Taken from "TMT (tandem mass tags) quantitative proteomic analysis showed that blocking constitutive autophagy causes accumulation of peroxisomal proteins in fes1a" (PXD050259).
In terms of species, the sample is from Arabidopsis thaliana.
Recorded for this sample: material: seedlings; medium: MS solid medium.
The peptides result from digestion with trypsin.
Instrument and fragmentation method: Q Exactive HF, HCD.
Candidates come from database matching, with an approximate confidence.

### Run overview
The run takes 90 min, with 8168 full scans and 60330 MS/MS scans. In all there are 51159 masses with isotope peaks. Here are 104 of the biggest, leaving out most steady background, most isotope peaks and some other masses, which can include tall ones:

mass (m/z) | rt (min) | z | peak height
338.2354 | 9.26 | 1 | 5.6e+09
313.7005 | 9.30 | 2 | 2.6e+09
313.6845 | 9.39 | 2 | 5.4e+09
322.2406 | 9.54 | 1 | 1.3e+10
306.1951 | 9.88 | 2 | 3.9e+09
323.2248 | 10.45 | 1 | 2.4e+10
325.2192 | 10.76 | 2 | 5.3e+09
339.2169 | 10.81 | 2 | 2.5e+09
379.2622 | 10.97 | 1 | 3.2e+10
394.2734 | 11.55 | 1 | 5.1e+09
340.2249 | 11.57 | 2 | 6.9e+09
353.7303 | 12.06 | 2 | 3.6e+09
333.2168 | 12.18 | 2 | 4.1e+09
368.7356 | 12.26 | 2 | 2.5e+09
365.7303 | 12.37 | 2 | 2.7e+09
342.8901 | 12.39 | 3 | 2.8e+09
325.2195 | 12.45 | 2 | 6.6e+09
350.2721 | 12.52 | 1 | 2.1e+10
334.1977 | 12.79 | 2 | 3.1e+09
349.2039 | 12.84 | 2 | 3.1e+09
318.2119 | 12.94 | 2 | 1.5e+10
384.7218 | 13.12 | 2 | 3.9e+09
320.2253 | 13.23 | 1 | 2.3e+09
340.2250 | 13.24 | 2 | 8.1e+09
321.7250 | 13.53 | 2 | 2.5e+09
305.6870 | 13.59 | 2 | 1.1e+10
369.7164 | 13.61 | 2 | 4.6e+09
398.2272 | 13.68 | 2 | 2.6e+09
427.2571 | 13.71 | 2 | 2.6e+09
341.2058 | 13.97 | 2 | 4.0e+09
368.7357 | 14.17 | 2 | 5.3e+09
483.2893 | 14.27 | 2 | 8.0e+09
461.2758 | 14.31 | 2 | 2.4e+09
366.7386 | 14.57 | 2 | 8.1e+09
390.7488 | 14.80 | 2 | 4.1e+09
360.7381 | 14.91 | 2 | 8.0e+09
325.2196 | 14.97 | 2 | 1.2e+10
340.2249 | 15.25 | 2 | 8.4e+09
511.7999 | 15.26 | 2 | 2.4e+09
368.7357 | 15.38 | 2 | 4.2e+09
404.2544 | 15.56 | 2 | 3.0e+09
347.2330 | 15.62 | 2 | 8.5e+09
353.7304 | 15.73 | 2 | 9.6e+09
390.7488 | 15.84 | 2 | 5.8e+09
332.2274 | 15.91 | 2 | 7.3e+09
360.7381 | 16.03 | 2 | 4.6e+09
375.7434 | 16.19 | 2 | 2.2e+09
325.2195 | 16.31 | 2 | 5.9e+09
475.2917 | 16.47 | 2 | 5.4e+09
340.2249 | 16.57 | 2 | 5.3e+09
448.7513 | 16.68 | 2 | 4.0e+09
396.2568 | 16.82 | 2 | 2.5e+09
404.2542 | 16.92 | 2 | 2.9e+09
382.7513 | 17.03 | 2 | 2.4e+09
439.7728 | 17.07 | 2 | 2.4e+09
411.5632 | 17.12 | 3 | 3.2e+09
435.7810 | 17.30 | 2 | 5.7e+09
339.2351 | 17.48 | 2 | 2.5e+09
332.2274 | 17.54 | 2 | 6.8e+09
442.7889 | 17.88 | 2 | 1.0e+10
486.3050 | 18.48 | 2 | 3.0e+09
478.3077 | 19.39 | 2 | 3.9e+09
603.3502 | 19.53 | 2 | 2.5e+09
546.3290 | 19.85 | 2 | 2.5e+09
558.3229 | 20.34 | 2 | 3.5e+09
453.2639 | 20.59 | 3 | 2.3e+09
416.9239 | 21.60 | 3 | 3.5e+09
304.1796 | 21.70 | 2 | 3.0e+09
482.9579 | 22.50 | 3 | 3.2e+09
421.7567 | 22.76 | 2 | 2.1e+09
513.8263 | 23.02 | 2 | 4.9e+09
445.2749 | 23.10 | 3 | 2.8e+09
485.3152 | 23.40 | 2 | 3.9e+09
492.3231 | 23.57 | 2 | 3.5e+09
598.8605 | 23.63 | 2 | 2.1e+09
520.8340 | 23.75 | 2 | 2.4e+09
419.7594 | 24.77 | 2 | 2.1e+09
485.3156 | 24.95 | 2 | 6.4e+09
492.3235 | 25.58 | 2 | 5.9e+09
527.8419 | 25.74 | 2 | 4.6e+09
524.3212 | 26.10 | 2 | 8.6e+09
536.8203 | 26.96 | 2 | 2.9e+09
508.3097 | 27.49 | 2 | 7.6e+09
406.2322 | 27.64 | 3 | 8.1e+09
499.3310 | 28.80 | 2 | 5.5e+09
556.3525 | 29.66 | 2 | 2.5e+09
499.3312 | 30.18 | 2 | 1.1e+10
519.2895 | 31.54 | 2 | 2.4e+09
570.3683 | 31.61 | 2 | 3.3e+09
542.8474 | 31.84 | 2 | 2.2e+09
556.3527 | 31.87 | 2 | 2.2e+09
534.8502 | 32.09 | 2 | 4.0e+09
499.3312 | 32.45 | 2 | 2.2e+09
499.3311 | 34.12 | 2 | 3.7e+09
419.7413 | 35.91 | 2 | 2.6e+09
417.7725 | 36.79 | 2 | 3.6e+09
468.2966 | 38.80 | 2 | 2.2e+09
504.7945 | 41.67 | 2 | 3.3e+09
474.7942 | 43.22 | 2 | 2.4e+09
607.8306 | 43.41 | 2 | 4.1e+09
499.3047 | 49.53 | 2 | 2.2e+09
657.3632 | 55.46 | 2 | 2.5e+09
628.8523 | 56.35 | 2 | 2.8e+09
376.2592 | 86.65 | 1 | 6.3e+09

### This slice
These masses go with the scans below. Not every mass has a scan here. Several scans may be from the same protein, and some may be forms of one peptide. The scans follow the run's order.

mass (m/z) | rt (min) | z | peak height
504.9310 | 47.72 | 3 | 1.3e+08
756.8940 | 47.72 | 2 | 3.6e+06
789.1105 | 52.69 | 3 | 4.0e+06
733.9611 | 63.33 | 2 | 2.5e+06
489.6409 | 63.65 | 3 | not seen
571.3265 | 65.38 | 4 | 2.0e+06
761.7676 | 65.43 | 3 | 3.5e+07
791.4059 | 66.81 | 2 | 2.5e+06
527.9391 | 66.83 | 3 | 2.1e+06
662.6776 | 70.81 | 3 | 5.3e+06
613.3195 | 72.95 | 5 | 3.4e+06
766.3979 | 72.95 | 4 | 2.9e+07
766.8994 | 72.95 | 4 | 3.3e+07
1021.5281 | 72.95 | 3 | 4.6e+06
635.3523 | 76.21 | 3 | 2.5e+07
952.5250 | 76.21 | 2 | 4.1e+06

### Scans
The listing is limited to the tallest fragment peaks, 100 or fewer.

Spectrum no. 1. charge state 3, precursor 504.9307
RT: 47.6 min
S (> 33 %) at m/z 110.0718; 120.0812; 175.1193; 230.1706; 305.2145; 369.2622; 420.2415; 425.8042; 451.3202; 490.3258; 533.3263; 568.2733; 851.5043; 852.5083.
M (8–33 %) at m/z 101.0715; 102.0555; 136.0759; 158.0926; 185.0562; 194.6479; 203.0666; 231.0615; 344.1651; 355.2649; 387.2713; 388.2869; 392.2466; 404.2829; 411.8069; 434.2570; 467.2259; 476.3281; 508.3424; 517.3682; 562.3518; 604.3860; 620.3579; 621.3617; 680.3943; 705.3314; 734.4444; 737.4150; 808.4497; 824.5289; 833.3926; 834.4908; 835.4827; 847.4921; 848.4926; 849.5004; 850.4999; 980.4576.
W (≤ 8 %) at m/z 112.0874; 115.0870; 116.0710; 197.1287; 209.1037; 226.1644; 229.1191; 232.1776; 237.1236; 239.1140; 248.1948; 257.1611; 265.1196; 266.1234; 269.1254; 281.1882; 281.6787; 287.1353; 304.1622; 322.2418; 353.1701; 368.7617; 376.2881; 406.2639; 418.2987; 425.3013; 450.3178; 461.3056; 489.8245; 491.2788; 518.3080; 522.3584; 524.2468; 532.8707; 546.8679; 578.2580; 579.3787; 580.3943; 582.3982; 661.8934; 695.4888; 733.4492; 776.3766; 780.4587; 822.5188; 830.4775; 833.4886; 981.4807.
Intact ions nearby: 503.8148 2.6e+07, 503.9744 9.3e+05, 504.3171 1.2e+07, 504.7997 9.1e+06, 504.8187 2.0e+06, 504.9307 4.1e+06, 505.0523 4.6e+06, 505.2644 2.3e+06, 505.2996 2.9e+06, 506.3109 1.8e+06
Suggested sequence: (tmtpro)-DLFGAHTYER (0.99)
Protein: 6-phosphogluconate dehydrogenase, decarboxylating 3, chloroplastic (PGD3, Q9FFR3) (or a close relative)
Labelled peaks: 102.0555 -> immonium E, 110.0718 -> immonium H, 112.0874 -> immonium R-NH3, 120.0812 -> immonium F, 136.0759 -> immonium Y, 158.0926 -> y1-NH3, 175.1193 -> y1, 266.1234 -> int(GAH), 287.1353 -> y2-NH3, 304.1622 -> y2, 305.2145 -> intact tag, 344.1651 -> y5-H2O 2+, 353.1701 -> y5 2+, 392.2466 -> a1, 420.2415 -> b1, 467.2259 -> y3, 533.3263 -> b2, 568.2733 -> y4, 680.3943 -> b3, 705.3314 -> y5, 737.4150 -> b4, 776.3766 -> y6, 780.4587 -> a5, 808.4497 -> b5, 833.3926 -> y7, 980.4576 -> y8

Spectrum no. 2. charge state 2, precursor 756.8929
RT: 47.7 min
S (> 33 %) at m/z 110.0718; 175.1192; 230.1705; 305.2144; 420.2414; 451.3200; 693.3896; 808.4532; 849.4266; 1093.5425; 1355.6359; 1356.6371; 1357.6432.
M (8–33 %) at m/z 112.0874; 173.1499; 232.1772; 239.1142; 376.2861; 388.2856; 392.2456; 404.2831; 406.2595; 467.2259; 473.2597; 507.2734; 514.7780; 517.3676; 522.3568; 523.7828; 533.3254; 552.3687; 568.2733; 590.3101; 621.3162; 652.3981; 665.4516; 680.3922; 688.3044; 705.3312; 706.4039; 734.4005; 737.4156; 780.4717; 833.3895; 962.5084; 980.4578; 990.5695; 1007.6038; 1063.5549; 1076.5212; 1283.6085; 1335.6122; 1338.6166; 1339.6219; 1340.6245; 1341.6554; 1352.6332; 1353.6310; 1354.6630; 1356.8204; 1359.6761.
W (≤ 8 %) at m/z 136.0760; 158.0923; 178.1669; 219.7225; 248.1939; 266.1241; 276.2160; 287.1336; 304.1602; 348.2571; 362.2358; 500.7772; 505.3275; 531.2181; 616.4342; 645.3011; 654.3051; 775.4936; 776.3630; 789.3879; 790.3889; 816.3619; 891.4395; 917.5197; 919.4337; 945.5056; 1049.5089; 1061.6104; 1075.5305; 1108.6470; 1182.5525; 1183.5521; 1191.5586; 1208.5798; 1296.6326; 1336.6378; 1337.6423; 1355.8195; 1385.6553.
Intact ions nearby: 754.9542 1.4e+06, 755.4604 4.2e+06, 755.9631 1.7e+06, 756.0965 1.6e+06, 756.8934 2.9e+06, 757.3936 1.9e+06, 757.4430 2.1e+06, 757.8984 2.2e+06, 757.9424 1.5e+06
The same neutral mass as scan 1, at another charge and at about the same time. Recurring here: scan 1's y1, y2, y3, y4, y5, y6, y7 and y8.
Suggested sequence: (tmtpro)-DLFGAHTYER (0.99)
Protein: 6-phosphogluconate dehydrogenase, decarboxylating 3, chloroplastic (PGD3, Q9FFR3) (or a close relative)
Labelled peaks: 110.0718 -> immonium H, 112.0874 -> immonium R-NH3, 136.0760 -> immonium Y, 158.0923 -> y1-NH3, 175.1192 -> y1, 266.1241 -> int(GAH), 287.1336 -> y2-NH3, 304.1602 -> y2, 305.2144 -> intact tag, 392.2456 -> a1, 420.2414 -> b1, 467.2259 -> y3, 473.2597 -> b6 2+, 505.3275 -> a2, 514.7780 -> b7-H2O 2+, 523.7828 -> b7 2+, 531.2181 -> int(HTYE), 533.3254 -> b2, 568.2733 -> y4, 652.3981 -> a3, 680.3922 -> b3, 688.3044 -> y5-NH3, 705.3312 -> y5, 737.4156 -> b4, 776.3630 -> y6, 808.4532 -> b5, 816.3619 -> y7-NH3, 833.3895 -> y7, 917.5197 -> a6, 945.5056 -> b6, 980.4578 -> y8, 1075.5305 -> y9-H2O, 1076.5212 -> y9-NH3, 1093.5425 -> y9
Likely also present: (tmtpro)-SDNIDLTK(tmtpro) (2+), giving 451.3200 -> y1, 507.2734 -> b2, 552.3687 -> y2, 621.3162 -> b3, 665.4516 -> y3, 734.4005 -> b4, 849.4266 -> b5, 962.5084 -> b6, 1007.6038 -> y6, 1063.5549 -> b7

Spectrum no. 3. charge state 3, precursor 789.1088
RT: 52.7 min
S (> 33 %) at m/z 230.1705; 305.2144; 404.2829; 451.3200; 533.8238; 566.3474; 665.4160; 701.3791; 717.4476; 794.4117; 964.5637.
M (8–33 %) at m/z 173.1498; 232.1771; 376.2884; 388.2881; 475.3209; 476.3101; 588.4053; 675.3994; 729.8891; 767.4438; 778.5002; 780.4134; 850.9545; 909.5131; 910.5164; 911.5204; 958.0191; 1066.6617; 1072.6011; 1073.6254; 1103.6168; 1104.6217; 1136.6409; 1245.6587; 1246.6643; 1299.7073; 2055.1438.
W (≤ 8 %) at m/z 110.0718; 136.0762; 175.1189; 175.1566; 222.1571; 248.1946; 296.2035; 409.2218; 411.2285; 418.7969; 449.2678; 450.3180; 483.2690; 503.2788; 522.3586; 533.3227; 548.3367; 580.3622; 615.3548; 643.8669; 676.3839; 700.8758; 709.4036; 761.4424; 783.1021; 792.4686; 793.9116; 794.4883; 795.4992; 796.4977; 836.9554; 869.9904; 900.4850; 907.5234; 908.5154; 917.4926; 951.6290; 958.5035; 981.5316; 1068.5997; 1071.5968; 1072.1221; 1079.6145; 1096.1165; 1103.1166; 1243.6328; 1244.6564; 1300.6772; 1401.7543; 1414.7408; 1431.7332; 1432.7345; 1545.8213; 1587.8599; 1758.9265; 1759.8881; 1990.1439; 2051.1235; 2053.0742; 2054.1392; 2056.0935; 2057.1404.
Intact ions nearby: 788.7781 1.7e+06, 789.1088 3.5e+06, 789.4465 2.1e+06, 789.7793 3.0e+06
Suggested sequence: (tmtpro)-VK(tmtpro)DDYGDGELVDK(tmtpro) (0.99)
Protein: 6-phosphogluconate dehydrogenase, decarboxylating 3, chloroplastic (PGD3, Q9FFR3)
Labelled peaks: 136.0762 -> immonium Y, 305.2144 -> intact tag, 376.2884 -> a1, 404.2829 -> b1, 418.7969 -> b2 2+, 451.3200 -> y1, 476.3101 -> b3 2+, 533.8238 -> b4 2+, 548.3367 -> y2-H2O, 566.3474 -> y2, 615.3548 -> b5 2+, 643.8669 -> b6 2+, 665.4160 -> y3, 701.3791 -> b7 2+, 729.8891 -> b8 2+, 778.5002 -> y4, 783.1021 -> prec-H2O 3+, 794.4117 -> b9 2+, 850.9545 -> b10 2+, 900.4850 -> b11 2+, 964.5637 -> y6, 1401.7543 -> b7

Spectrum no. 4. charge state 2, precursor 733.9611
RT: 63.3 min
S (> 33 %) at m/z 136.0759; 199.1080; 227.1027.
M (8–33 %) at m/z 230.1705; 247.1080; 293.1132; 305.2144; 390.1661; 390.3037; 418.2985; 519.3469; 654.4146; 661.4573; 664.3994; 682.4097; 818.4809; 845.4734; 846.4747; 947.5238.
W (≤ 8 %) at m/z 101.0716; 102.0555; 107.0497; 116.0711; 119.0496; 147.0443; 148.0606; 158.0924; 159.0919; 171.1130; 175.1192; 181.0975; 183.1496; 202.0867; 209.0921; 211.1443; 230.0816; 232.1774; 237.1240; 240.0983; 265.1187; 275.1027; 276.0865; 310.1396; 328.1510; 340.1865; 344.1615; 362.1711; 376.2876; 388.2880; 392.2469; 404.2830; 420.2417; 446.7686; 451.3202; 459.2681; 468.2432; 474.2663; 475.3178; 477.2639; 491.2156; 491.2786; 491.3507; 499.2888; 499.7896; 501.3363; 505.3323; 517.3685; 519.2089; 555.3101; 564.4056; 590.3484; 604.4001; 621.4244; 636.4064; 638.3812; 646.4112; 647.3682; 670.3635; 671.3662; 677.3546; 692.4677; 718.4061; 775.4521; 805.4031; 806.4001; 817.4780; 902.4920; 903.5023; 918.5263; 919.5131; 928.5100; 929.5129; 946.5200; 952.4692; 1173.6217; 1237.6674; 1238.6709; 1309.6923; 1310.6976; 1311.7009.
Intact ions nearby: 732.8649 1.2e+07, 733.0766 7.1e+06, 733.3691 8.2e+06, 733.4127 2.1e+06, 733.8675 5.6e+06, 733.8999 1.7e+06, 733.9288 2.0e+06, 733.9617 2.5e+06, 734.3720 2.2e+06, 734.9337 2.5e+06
Suggested sequence: (tmtpro)-VLEEAGLK(tmtpro) (0.90)
Protein: 6-phosphogluconate dehydrogenase, decarboxylating 3, chloroplastic (PGD3, Q9FFR3)
Labelled peaks: 102.0555 -> immonium E, 305.2144 -> intact tag, 376.2876 -> a1, 404.2830 -> b1, 451.3202 -> y1, 517.3685 -> b2, 564.4056 -> y2, 604.4001 -> y3-NH3, 621.4244 -> y3, 646.4112 -> b3, 692.4677 -> y4, 775.4521 -> b4, 903.5023 -> b6
Likely also present: (tmtpro)-GDLGAQIPLEQVPAAQQR (3+), giving 175.1192 -> y1, 477.2639 -> b2, 590.3484 -> b3, 647.3682 -> b4, 670.3635 -> y6, 718.4061 -> b5

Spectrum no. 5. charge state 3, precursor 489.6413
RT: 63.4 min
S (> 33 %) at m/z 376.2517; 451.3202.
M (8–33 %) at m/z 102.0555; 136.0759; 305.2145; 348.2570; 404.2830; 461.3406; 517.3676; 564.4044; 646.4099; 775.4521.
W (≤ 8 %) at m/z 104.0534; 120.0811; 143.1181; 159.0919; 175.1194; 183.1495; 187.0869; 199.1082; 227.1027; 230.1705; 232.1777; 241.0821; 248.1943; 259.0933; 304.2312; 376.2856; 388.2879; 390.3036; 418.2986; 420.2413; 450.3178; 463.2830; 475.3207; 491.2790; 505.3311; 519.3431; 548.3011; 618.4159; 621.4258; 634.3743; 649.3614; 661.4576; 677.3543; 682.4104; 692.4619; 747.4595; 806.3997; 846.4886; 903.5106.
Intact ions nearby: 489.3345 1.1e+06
Same neutral mass as scan 4, in a different charge state and at about the same time. Shared peaks include that scan's b2, b3, b4, b6, y1, y2, y3 and y4.
Suggested sequence: (tmtpro)-VLEEAGLK(tmtpro) (0.99)
Protein: 6-phosphogluconate dehydrogenase, decarboxylating 3, chloroplastic (PGD3, Q9FFR3)
Labelled peaks: 102.0555 -> immonium E, 305.2145 -> intact tag, 376.2856 -> a1, 404.2830 -> b1, 451.3202 -> y1, 517.3676 -> b2, 564.4044 -> y2, 618.4159 -> a3, 621.4258 -> y3, 646.4099 -> b3, 692.4619 -> y4, 747.4595 -> a4, 775.4521 -> b4, 846.4886 -> b5, 903.5106 -> b6

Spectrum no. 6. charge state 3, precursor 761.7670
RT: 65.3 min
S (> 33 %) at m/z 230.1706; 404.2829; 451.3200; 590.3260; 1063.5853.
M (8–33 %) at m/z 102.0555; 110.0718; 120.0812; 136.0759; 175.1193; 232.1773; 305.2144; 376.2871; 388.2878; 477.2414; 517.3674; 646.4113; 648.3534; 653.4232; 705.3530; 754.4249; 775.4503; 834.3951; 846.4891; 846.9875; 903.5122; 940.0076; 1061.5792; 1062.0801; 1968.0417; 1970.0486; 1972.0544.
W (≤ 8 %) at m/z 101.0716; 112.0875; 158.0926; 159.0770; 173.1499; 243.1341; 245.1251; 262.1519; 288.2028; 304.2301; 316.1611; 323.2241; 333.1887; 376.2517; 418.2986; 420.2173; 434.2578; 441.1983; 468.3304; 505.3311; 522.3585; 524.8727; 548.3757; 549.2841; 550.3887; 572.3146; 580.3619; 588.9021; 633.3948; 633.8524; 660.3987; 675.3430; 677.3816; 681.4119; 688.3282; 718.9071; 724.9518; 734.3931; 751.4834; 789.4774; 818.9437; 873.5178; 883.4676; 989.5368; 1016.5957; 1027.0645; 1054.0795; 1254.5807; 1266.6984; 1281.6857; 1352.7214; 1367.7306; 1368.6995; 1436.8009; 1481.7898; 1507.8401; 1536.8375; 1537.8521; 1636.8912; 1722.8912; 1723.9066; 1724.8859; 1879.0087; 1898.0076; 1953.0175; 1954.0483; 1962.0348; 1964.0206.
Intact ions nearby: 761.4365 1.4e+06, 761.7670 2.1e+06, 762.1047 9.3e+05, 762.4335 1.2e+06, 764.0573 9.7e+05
Suggested sequence: (tmtpro)-VLEEAGLK(tmtpro)EDIGSASR selected as M+1 (0.99)
Protein: 6-phosphogluconate dehydrogenase, decarboxylating 3, chloroplastic (PGD3, Q9FFR3)
Labelled peaks: 102.0555 -> immonium E, 112.0875 -> immonium R-NH3, 158.0926 -> y1-NH3, 159.0770 -> int(SA), 175.1193 -> y1, 243.1341 -> int(LE), 245.1251 -> y2-NH3, 262.1519 -> y2, 305.2144 -> intact tag, 316.1611 -> y3-NH3, 333.1887 -> y3, 376.2871 -> a1, 404.2829 -> b1, 420.2173 -> y4, 477.2414 -> y5, 517.3674 -> b2, 572.3146 -> y6-H2O, 590.3260 -> y6, 633.8524 -> y9 2+, 646.4113 -> b3, 677.3816 -> int(K(tmtpro)ED), 688.3282 -> y7-NH3, 705.3530 -> y7, 718.9071 -> y11 2+, 724.9518 -> b8 2+, 754.4249 -> y12 2+, 775.4503 -> b4, 789.4774 -> b9 2+, 818.9437 -> y13 2+, 834.3951 -> y8, 846.4891 -> b5, 846.9875 -> b10 2+, 883.4676 -> y14 2+, 903.5122 -> b6, 940.0076 -> y15 2+, 1016.5957 -> b7, 1266.6984 -> y9, 1436.8009 -> y11, 1507.8401 -> y12, 1636.8912 -> y13, 1879.0087 -> y15

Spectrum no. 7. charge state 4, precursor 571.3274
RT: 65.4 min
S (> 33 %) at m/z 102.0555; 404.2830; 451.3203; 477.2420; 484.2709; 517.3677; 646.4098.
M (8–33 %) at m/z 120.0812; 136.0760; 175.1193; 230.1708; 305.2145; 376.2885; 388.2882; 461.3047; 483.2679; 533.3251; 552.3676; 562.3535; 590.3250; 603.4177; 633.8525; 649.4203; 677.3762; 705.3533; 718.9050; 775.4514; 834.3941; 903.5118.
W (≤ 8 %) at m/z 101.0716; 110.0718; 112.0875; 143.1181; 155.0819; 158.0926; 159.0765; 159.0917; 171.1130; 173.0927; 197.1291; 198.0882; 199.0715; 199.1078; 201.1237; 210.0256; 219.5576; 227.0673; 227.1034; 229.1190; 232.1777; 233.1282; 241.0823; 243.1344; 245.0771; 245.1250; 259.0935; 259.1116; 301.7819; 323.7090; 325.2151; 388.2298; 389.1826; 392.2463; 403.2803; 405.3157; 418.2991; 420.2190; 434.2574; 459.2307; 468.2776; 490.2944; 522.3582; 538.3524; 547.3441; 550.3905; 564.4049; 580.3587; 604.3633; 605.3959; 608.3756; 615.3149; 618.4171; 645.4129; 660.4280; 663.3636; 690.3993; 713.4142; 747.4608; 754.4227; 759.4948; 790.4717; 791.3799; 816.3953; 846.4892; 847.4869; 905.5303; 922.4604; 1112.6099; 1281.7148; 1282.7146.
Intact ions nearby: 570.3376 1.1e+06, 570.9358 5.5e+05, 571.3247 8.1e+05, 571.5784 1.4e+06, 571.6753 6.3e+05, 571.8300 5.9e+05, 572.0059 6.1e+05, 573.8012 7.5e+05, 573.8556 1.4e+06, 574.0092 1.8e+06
Against scan 4, this peptide measures about 815.37 Da heavier. Recurring here: scan 4's b1, b2, b3, b4 and b6.
Suggested sequence: (tmtpro)-VLEEAGLK(tmtpro)EDIGSASR (0.99)
Protein: 6-phosphogluconate dehydrogenase, decarboxylating 3, chloroplastic (PGD3, Q9FFR3)
Labelled peaks: 102.0555 -> immonium E, 112.0875 -> immonium R-NH3, 158.0926 -> y1-NH3, 175.1193 -> y1, 245.1250 -> y2-NH3, 305.2145 -> intact tag, 376.2885 -> a1, 404.2830 -> b1, 420.2190 -> y4, 459.2307 -> y5-H2O, 477.2420 -> y5, 517.3677 -> b2, 590.3250 -> y6, 603.4177 -> int(GLK(tmtpro)), 618.4171 -> a3, 633.8525 -> y9 2+, 646.4098 -> b3, 677.3762 -> int(K(tmtpro)ED), 690.3993 -> y10 2+, 705.3533 -> y7, 718.9050 -> y11 2+, 747.4608 -> a4, 754.4227 -> y12 2+, 775.4514 -> b4, 834.3941 -> y8, 846.4892 -> b5, 903.5118 -> b6

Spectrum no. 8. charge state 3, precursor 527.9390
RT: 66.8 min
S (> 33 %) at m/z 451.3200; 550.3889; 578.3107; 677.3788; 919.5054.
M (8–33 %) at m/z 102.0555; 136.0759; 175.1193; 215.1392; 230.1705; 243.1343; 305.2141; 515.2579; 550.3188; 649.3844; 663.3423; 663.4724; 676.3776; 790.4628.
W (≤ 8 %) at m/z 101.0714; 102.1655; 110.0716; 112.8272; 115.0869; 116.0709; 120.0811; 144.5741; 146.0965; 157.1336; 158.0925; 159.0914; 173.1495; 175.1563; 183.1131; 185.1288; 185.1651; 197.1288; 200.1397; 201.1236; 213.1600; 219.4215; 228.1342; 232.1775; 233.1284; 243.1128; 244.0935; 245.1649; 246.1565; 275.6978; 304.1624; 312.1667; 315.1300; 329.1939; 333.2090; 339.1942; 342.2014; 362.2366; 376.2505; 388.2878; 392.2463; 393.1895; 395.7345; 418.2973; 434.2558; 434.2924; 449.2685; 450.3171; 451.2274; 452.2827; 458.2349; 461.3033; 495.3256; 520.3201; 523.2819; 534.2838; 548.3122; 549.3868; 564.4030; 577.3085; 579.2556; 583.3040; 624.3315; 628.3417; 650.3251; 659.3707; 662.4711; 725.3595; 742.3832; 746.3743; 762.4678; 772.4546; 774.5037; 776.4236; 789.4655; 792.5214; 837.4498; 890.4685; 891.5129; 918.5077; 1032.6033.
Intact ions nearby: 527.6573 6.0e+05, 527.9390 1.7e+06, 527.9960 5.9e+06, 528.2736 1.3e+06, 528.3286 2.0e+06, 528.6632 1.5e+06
Suggested sequence: (tmtpro)-GWDLNLGEM(ox)AR (0.90)
Protein: 6-phosphogluconate dehydrogenase, decarboxylating 3, chloroplastic (PGD3, Q9FFR3)
Labelled peaks: 102.0555 -> immonium E, 158.0925 -> y1-NH3, 159.0914 -> immonium W, 175.1193 -> y1, 246.1565 -> y2, 305.2141 -> intact tag, 329.1939 -> y3-CH4SO, 362.2366 -> b1, 393.1895 -> y3, 451.2274 -> y8-H2O 2+, 458.2349 -> y4-CH4SO, 515.2579 -> y5-CH4SO, 520.3201 -> a2, 548.3122 -> b2, 579.2556 -> y5, 628.3417 -> y6-CH4SO, 663.3423 -> b3, 742.3832 -> y7-CH4SO, 776.4236 -> b4, 890.4685 -> b5

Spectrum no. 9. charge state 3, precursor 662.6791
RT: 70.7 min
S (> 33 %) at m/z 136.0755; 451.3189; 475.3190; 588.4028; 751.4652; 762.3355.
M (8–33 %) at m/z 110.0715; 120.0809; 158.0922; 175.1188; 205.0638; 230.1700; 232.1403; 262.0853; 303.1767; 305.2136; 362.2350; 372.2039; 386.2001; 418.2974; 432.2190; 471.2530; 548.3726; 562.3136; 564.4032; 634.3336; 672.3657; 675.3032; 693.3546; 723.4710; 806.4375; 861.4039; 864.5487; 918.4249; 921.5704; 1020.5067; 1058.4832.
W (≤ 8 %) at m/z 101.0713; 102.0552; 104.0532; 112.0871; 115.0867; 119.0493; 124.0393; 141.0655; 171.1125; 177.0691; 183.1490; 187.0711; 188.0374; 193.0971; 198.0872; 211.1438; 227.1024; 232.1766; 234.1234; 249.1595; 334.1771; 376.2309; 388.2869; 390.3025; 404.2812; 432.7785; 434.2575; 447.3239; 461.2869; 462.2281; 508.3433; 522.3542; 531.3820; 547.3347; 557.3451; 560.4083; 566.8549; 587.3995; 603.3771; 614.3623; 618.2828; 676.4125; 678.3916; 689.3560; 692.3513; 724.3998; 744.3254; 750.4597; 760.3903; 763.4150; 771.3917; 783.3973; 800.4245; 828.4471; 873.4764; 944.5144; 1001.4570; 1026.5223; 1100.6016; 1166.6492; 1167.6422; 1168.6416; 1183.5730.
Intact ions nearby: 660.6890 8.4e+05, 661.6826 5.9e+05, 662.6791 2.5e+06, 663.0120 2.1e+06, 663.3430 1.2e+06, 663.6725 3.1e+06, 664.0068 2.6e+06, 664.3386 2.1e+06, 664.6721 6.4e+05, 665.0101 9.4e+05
Suggested sequence: (tmtpro)-GLLYLGM(ox)GVSGGEEGAR (0.99)
Protein: 6-phosphogluconate dehydrogenase, decarboxylating 3, chloroplastic (PGD3, Q9FFR3) (or a close relative)
Labelled peaks: 102.0552 -> immonium E, 104.0532 -> immonium M, 112.0871 -> immonium R-NH3, 136.0755 -> immonium Y, 158.0922 -> y1-NH3, 171.1125 -> int(LG), 175.1188 -> y1, 177.0691 -> int(GM(ox)-CO), 187.0711 -> int(GE), 205.0638 -> int(GM(ox)), 262.0853 -> int(GM(ox)G), 303.1767 -> y3, 305.2136 -> intact tag, 334.1771 -> int(YLG), 362.2350 -> b1, 432.2190 -> y4, 447.3239 -> a2, 475.3190 -> b2, 560.4083 -> a3, 588.4028 -> b3, 618.2828 -> y6, 675.3032 -> y7, 723.4710 -> a4, 744.3254 -> y8-H2O, 751.4652 -> b4, 762.3355 -> y8, 861.4039 -> y9, 864.5487 -> b5, 918.4249 -> y10, 921.5704 -> b6, 1001.4570 -> y11-CH4SO, 1058.4832 -> y12-CH4SO
Likely also present: (tmtpro)-VDDHIGVAIAGLTADGR (3+), giving 232.1403 -> y2, 634.3336 -> b3, 689.3560 -> y7, 760.3903 -> y8, 771.3917 -> b4, 873.4764 -> y9, 944.5144 -> y10, 1100.6016 -> y12

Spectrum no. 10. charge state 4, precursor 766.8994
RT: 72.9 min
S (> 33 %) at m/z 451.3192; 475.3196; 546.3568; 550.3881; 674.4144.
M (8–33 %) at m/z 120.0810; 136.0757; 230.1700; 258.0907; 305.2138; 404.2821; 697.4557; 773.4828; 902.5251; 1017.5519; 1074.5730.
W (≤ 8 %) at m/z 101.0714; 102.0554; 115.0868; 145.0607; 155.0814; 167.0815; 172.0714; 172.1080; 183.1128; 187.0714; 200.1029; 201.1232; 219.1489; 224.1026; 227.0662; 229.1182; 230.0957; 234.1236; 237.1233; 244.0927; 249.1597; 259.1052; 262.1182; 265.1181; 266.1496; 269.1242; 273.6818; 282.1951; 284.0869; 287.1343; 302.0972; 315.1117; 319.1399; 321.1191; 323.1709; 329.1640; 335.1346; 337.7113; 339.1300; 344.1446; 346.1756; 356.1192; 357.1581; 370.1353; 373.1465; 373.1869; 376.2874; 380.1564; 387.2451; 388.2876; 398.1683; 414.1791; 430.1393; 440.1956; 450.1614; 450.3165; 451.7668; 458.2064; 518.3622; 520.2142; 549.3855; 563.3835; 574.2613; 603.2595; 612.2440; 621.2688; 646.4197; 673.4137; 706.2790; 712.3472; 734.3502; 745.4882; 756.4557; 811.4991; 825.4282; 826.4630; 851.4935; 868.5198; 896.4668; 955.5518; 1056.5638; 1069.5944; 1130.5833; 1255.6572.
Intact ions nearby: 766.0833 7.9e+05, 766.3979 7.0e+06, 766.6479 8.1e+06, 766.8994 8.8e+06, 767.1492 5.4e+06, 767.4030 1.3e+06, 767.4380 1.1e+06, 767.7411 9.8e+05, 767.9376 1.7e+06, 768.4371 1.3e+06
Suggested sequence: (tmtpro)-VAAQVEDGPC(cam)VTYIGEGGSGNFVK(tmtpro) selected as M+2 (0.99)
Protein: 6-phosphogluconate dehydrogenase, decarboxylating 3, chloroplastic (PGD3, Q9FFR3) (or a close relative)
Labelled peaks: 101.0714 -> immonium Q, 102.0554 -> immonium E, 120.0810 -> immonium F, 136.0757 -> immonium Y, 145.0607 -> int(GS), 155.0814 -> int(GP), 172.0714 -> int(GN), 172.1080 -> int(AQ-CO), 183.1128 -> int(VT-H2O), 187.0714 -> int(GE), 200.1029 -> int(AQ), 201.1232 -> int(VT), 229.1182 -> int(VE), 230.0957 -> int(PC(cam)-CO), 234.1236 -> int(NF-CO), 237.1233 -> int(TY-CO), 244.0927 -> int(GEG), 258.0907 -> int(PC(cam)), 259.1052 -> int(SGN), 262.1182 -> int(NF), 265.1181 -> int(TY), 284.0869 -> int(EDG-H2O), 302.0972 -> int(EDG), 305.2138 -> intact tag, 315.1117 -> int(GPC(cam)), 319.1399 -> int(GNF), 344.1446 -> int(VED), 357.1581 -> int(PC(cam)V), 376.2874 -> a1, 404.2821 -> b1, 414.1791 -> int(GPC(cam)V), 430.1393 -> int(DGPC(cam)), 451.3192 -> y1, 458.2064 -> int(PC(cam)VT), 475.3196 -> b2, 518.3622 -> a3, 546.3568 -> b3, 550.3881 -> y2, 621.2688 -> int(PC(cam)VTY), 646.4197 -> a4, 674.4144 -> b4, 697.4557 -> y3, 734.3502 -> int(PC(cam)VTYI), 745.4882 -> a5, 756.4557 -> b5-NH3, 773.4828 -> b5, 811.4991 -> y4, 851.4935 -> y5-NH3, 868.5198 -> y5, 902.5251 -> b6, 955.5518 -> y6, 1017.5519 -> b7, 1056.5638 -> b8-H2O, 1069.5944 -> y8, 1074.5730 -> b8, 1255.6572 -> y10

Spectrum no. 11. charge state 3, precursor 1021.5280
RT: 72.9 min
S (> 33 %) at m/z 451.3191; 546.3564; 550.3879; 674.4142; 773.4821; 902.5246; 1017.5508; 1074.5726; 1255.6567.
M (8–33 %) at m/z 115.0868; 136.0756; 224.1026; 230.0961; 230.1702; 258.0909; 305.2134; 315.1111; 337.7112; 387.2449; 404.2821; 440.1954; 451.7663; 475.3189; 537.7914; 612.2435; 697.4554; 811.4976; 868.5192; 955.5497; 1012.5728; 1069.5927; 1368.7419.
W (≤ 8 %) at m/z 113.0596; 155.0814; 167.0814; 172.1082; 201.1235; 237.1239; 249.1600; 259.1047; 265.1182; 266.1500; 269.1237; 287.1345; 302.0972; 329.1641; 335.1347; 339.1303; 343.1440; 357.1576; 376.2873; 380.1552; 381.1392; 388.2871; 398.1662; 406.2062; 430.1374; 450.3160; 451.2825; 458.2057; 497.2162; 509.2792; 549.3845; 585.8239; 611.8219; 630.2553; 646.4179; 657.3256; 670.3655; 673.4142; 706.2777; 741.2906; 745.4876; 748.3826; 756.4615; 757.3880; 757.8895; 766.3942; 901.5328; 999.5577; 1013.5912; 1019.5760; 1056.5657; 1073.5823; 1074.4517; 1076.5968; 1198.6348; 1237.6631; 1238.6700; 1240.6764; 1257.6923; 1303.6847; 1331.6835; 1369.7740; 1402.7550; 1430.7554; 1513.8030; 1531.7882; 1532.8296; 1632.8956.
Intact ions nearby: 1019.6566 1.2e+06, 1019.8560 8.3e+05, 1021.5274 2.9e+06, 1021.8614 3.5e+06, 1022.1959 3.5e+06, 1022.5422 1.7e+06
Suggested sequence: (tmtpro)-VAAQVEDGPC(cam)VTYIGEGGSGNFVK(tmtpro) (0.99)
Protein: 6-phosphogluconate dehydrogenase, decarboxylating 3, chloroplastic (PGD3, Q9FFR3) (or a close relative)
Labelled peaks: 136.0756 -> immonium Y, 155.0814 -> int(GP), 201.1235 -> int(VT), 230.0961 -> int(PC(cam)-CO), 237.1239 -> int(TY-CO), 258.0909 -> int(PC(cam)), 259.1047 -> int(SGN), 265.1182 -> int(TY), 302.0972 -> int(EDG), 305.2134 -> intact tag, 315.1111 -> int(GPC(cam)), 357.1576 -> int(PC(cam)V), 376.2873 -> a1, 404.2821 -> b1, 430.1374 -> int(DGPC(cam)), 451.3191 -> y1, 458.2057 -> int(PC(cam)VT), 475.3189 -> b2, 546.3564 -> b3, 550.3879 -> y2, 646.4179 -> a4, 674.4142 -> b4, 697.4554 -> y3, 745.4876 -> a5, 756.4615 -> b5-NH3, 757.8895 -> y12-NH3 2+, 773.4821 -> b5, 811.4976 -> y4, 868.5192 -> y5, 902.5246 -> b6, 955.5497 -> y6, 1012.5728 -> y7, 1017.5508 -> b7, 1056.5657 -> b8-H2O, 1069.5927 -> y8, 1074.5726 -> b8, 1198.6348 -> y9, 1255.6567 -> y10, 1368.7419 -> y11, 1513.8030 -> y12-H2O, 1531.7882 -> prec 2+

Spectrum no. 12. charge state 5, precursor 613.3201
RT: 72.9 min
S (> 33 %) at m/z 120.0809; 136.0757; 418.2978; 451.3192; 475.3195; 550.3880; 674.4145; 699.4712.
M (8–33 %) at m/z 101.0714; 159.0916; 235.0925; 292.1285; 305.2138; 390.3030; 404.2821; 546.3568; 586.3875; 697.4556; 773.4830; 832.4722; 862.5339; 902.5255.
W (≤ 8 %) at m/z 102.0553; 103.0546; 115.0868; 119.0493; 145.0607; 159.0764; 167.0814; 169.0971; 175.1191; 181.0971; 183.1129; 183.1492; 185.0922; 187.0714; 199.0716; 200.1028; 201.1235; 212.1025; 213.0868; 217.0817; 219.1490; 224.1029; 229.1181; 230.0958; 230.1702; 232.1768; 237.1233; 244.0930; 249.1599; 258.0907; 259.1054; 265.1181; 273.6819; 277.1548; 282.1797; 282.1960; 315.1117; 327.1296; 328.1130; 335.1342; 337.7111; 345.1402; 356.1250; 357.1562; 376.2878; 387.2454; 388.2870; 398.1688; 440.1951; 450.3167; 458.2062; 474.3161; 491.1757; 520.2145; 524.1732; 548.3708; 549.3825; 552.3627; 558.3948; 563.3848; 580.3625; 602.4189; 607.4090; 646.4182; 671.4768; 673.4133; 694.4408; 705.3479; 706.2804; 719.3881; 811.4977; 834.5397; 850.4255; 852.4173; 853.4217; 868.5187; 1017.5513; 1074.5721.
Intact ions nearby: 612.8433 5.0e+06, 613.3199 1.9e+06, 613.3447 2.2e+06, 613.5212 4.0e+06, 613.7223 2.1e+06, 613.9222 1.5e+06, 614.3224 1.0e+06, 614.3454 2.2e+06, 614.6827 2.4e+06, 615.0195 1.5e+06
Same neutral mass as scan 11, in a different charge state and at about the same time. Shared peaks include scan 11's b6, b7, b8, y1, y2, y3, y4 and y5.
Suggested sequence: (tmtpro)-VAAQVEDGPC(cam)VTYIGEGGSGNFVK(tmtpro) (0.99)
Protein: 6-phosphogluconate dehydrogenase, decarboxylating 3, chloroplastic (PGD3, Q9FFR3) (or a close relative)
Labelled peaks: 101.0714 -> immonium Q, 102.0553 -> immonium E, 120.0809 -> immonium F, 136.0757 -> immonium Y, 145.0607 -> int(GS), 159.0764 -> int(GE-CO), 183.1129 -> int(VT-H2O), 187.0714 -> int(GE), 200.1028 -> int(AQ), 201.1235 -> int(VT), 229.1181 -> int(VE), 230.0958 -> int(PC(cam)-CO), 237.1233 -> int(TY-CO), 244.0930 -> int(GEG), 249.1599 -> int(YI-CO), 258.0907 -> int(PC(cam)), 259.1054 -> int(SGN), 265.1181 -> int(TY), 277.1548 -> int(YI), 305.2138 -> intact tag, 315.1117 -> int(GPC(cam)), 357.1562 -> int(PC(cam)V), 376.2878 -> a1, 404.2821 -> b1, 451.3192 -> y1, 458.2062 -> int(PC(cam)VT), 475.3195 -> b2, 546.3568 -> b3, 550.3880 -> y2, 646.4182 -> a4, 674.4145 -> b4, 697.4556 -> y3, 773.4830 -> b5, 811.4977 -> y4, 868.5187 -> y5, 902.5255 -> b6, 1017.5513 -> b7, 1074.5721 -> b8

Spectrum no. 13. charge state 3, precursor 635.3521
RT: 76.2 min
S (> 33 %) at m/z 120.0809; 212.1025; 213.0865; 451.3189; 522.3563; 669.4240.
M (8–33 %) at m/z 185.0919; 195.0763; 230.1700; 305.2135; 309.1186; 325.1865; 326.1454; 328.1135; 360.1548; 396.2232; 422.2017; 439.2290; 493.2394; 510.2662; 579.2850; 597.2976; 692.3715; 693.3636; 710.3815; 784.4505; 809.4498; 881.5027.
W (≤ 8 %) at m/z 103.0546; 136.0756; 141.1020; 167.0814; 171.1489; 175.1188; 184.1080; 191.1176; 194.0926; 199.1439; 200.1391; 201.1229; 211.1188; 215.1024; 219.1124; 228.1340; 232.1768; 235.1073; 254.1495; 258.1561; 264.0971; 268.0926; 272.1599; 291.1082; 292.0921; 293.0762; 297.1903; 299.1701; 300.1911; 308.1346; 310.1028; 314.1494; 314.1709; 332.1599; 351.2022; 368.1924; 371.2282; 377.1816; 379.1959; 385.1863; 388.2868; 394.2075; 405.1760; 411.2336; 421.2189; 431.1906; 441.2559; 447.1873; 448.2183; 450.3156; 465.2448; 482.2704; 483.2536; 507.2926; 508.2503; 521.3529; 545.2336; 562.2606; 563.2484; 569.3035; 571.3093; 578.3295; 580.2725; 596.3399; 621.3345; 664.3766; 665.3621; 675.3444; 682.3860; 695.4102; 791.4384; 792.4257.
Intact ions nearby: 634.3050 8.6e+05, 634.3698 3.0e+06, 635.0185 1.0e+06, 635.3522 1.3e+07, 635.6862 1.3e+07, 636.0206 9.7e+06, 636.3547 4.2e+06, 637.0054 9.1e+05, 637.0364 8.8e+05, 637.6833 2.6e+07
Suggested sequence: NPNLASLVVDPDFAK(tmtpro) (0.99)
Protein: 6-phosphogluconate dehydrogenase, decarboxylating 3, chloroplastic (PGD3, Q9FFR3)
Labelled peaks: 120.0809 -> immonium F, 171.1489 -> int(VV-CO), 184.1080 -> a2, 185.0919 -> int(DP-CO), 191.1176 -> int(FA-CO), 194.0926 -> b2-H2O, 195.0763 -> b2-NH3, 199.1439 -> int(VV), 200.1391 -> int(NL-CO), 201.1229 -> int(SL), 212.1025 -> b2, 213.0865 -> int(DP), 215.1024 -> int(VD), 219.1124 -> int(FA), 228.1340 -> int(NL), 254.1495 -> int(LAS-H2O), 272.1599 -> int(LAS), 299.1701 -> int(NLA), 300.1911 -> int(SLV), 305.2135 -> intact tag, 308.1346 -> b3-H2O, 309.1186 -> b3-NH3, 314.1709 -> int(VVD), 325.1865 -> int(PNL), 326.1454 -> b3, 328.1135 -> int(DPD), 360.1548 -> int(PDF), 371.2282 -> int(ASLV), 396.2232 -> int(PNLA), 411.2336 -> a4, 421.2189 -> b4-H2O, 422.2017 -> b4-NH3, 431.1906 -> int(PDFA), 439.2290 -> b4, 441.2559 -> y5 2+, 451.3189 -> y1, 482.2704 -> a5, 483.2536 -> int(PNLAS), 493.2394 -> b5-NH3, 510.2662 -> b5, 522.3563 -> y2, 569.3035 -> a6, 579.2850 -> b6-H2O, 580.2725 -> b6-NH3, 596.3399 -> int(PNLASL), 597.2976 -> b6, 669.4240 -> y3, 682.3860 -> a7, 692.3715 -> b7-H2O, 710.3815 -> b7, 784.4505 -> y4, 791.4384 -> b8-H2O, 792.4257 -> b8-NH3, 809.4498 -> b8, 881.5027 -> y5

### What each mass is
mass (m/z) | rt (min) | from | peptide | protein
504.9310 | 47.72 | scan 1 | (tmtpro)-DLFGAHTYER | PGD3 (or a close relative)
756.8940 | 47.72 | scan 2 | (tmtpro)-DLFGAHTYER | PGD3 (or a close relative)
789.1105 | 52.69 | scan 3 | (tmtpro)-VK(tmtpro)DDYGDGELVDK(tmtpro) | PGD3
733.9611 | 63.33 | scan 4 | (tmtpro)-VLEEAGLK(tmtpro) | PGD3
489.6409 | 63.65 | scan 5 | (tmtpro)-VLEEAGLK(tmtpro) | PGD3
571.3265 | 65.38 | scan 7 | (tmtpro)-VLEEAGLK(tmtpro)EDIGSASR | PGD3
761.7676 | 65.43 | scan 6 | (tmtpro)-VLEEAGLK(tmtpro)EDIGSASR selected as M+1 | PGD3
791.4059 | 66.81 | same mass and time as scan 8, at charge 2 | (tmtpro)-GWDLNLGEM(ox)AR | PGD3
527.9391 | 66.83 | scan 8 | (tmtpro)-GWDLNLGEM(ox)AR | PGD3
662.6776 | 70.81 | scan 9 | (tmtpro)-GLLYLGM(ox)GVSGGEEGAR | PGD3 (or a close relative)
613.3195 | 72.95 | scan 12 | (tmtpro)-VAAQVEDGPC(cam)VTYIGEGGSGNFVK(tmtpro) | PGD3 (or a close relative)
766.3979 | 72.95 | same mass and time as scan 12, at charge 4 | (tmtpro)-VAAQVEDGPC(cam)VTYIGEGGSGNFVK(tmtpro) | PGD3 (or a close relative)
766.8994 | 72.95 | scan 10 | (tmtpro)-VAAQVEDGPC(cam)VTYIGEGGSGNFVK(tmtpro) selected as M+2 | PGD3 (or a close relative)
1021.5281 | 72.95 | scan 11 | (tmtpro)-VAAQVEDGPC(cam)VTYIGEGGSGNFVK(tmtpro) | PGD3 (or a close relative)
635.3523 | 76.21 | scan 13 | NPNLASLVVDPDFAK(tmtpro) | PGD3
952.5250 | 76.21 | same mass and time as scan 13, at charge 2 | NPNLASLVVDPDFAK(tmtpro) | PGD3

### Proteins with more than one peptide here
- Scans 1, 2, 3, 4, 5, 6, 7, 8, 9, 10, 11, 12 and 13: 8 peptides of 6-phosphogluconate dehydrogenase, decarboxylating 3, chloroplastic (PGD3, Q9FFR3). These scans cover residues 125-141, 165-188, 246-258, 308-323, 361-371, 394-408 and 459-468 of its 487 residues. 3 of the peptides could also come from a close relative.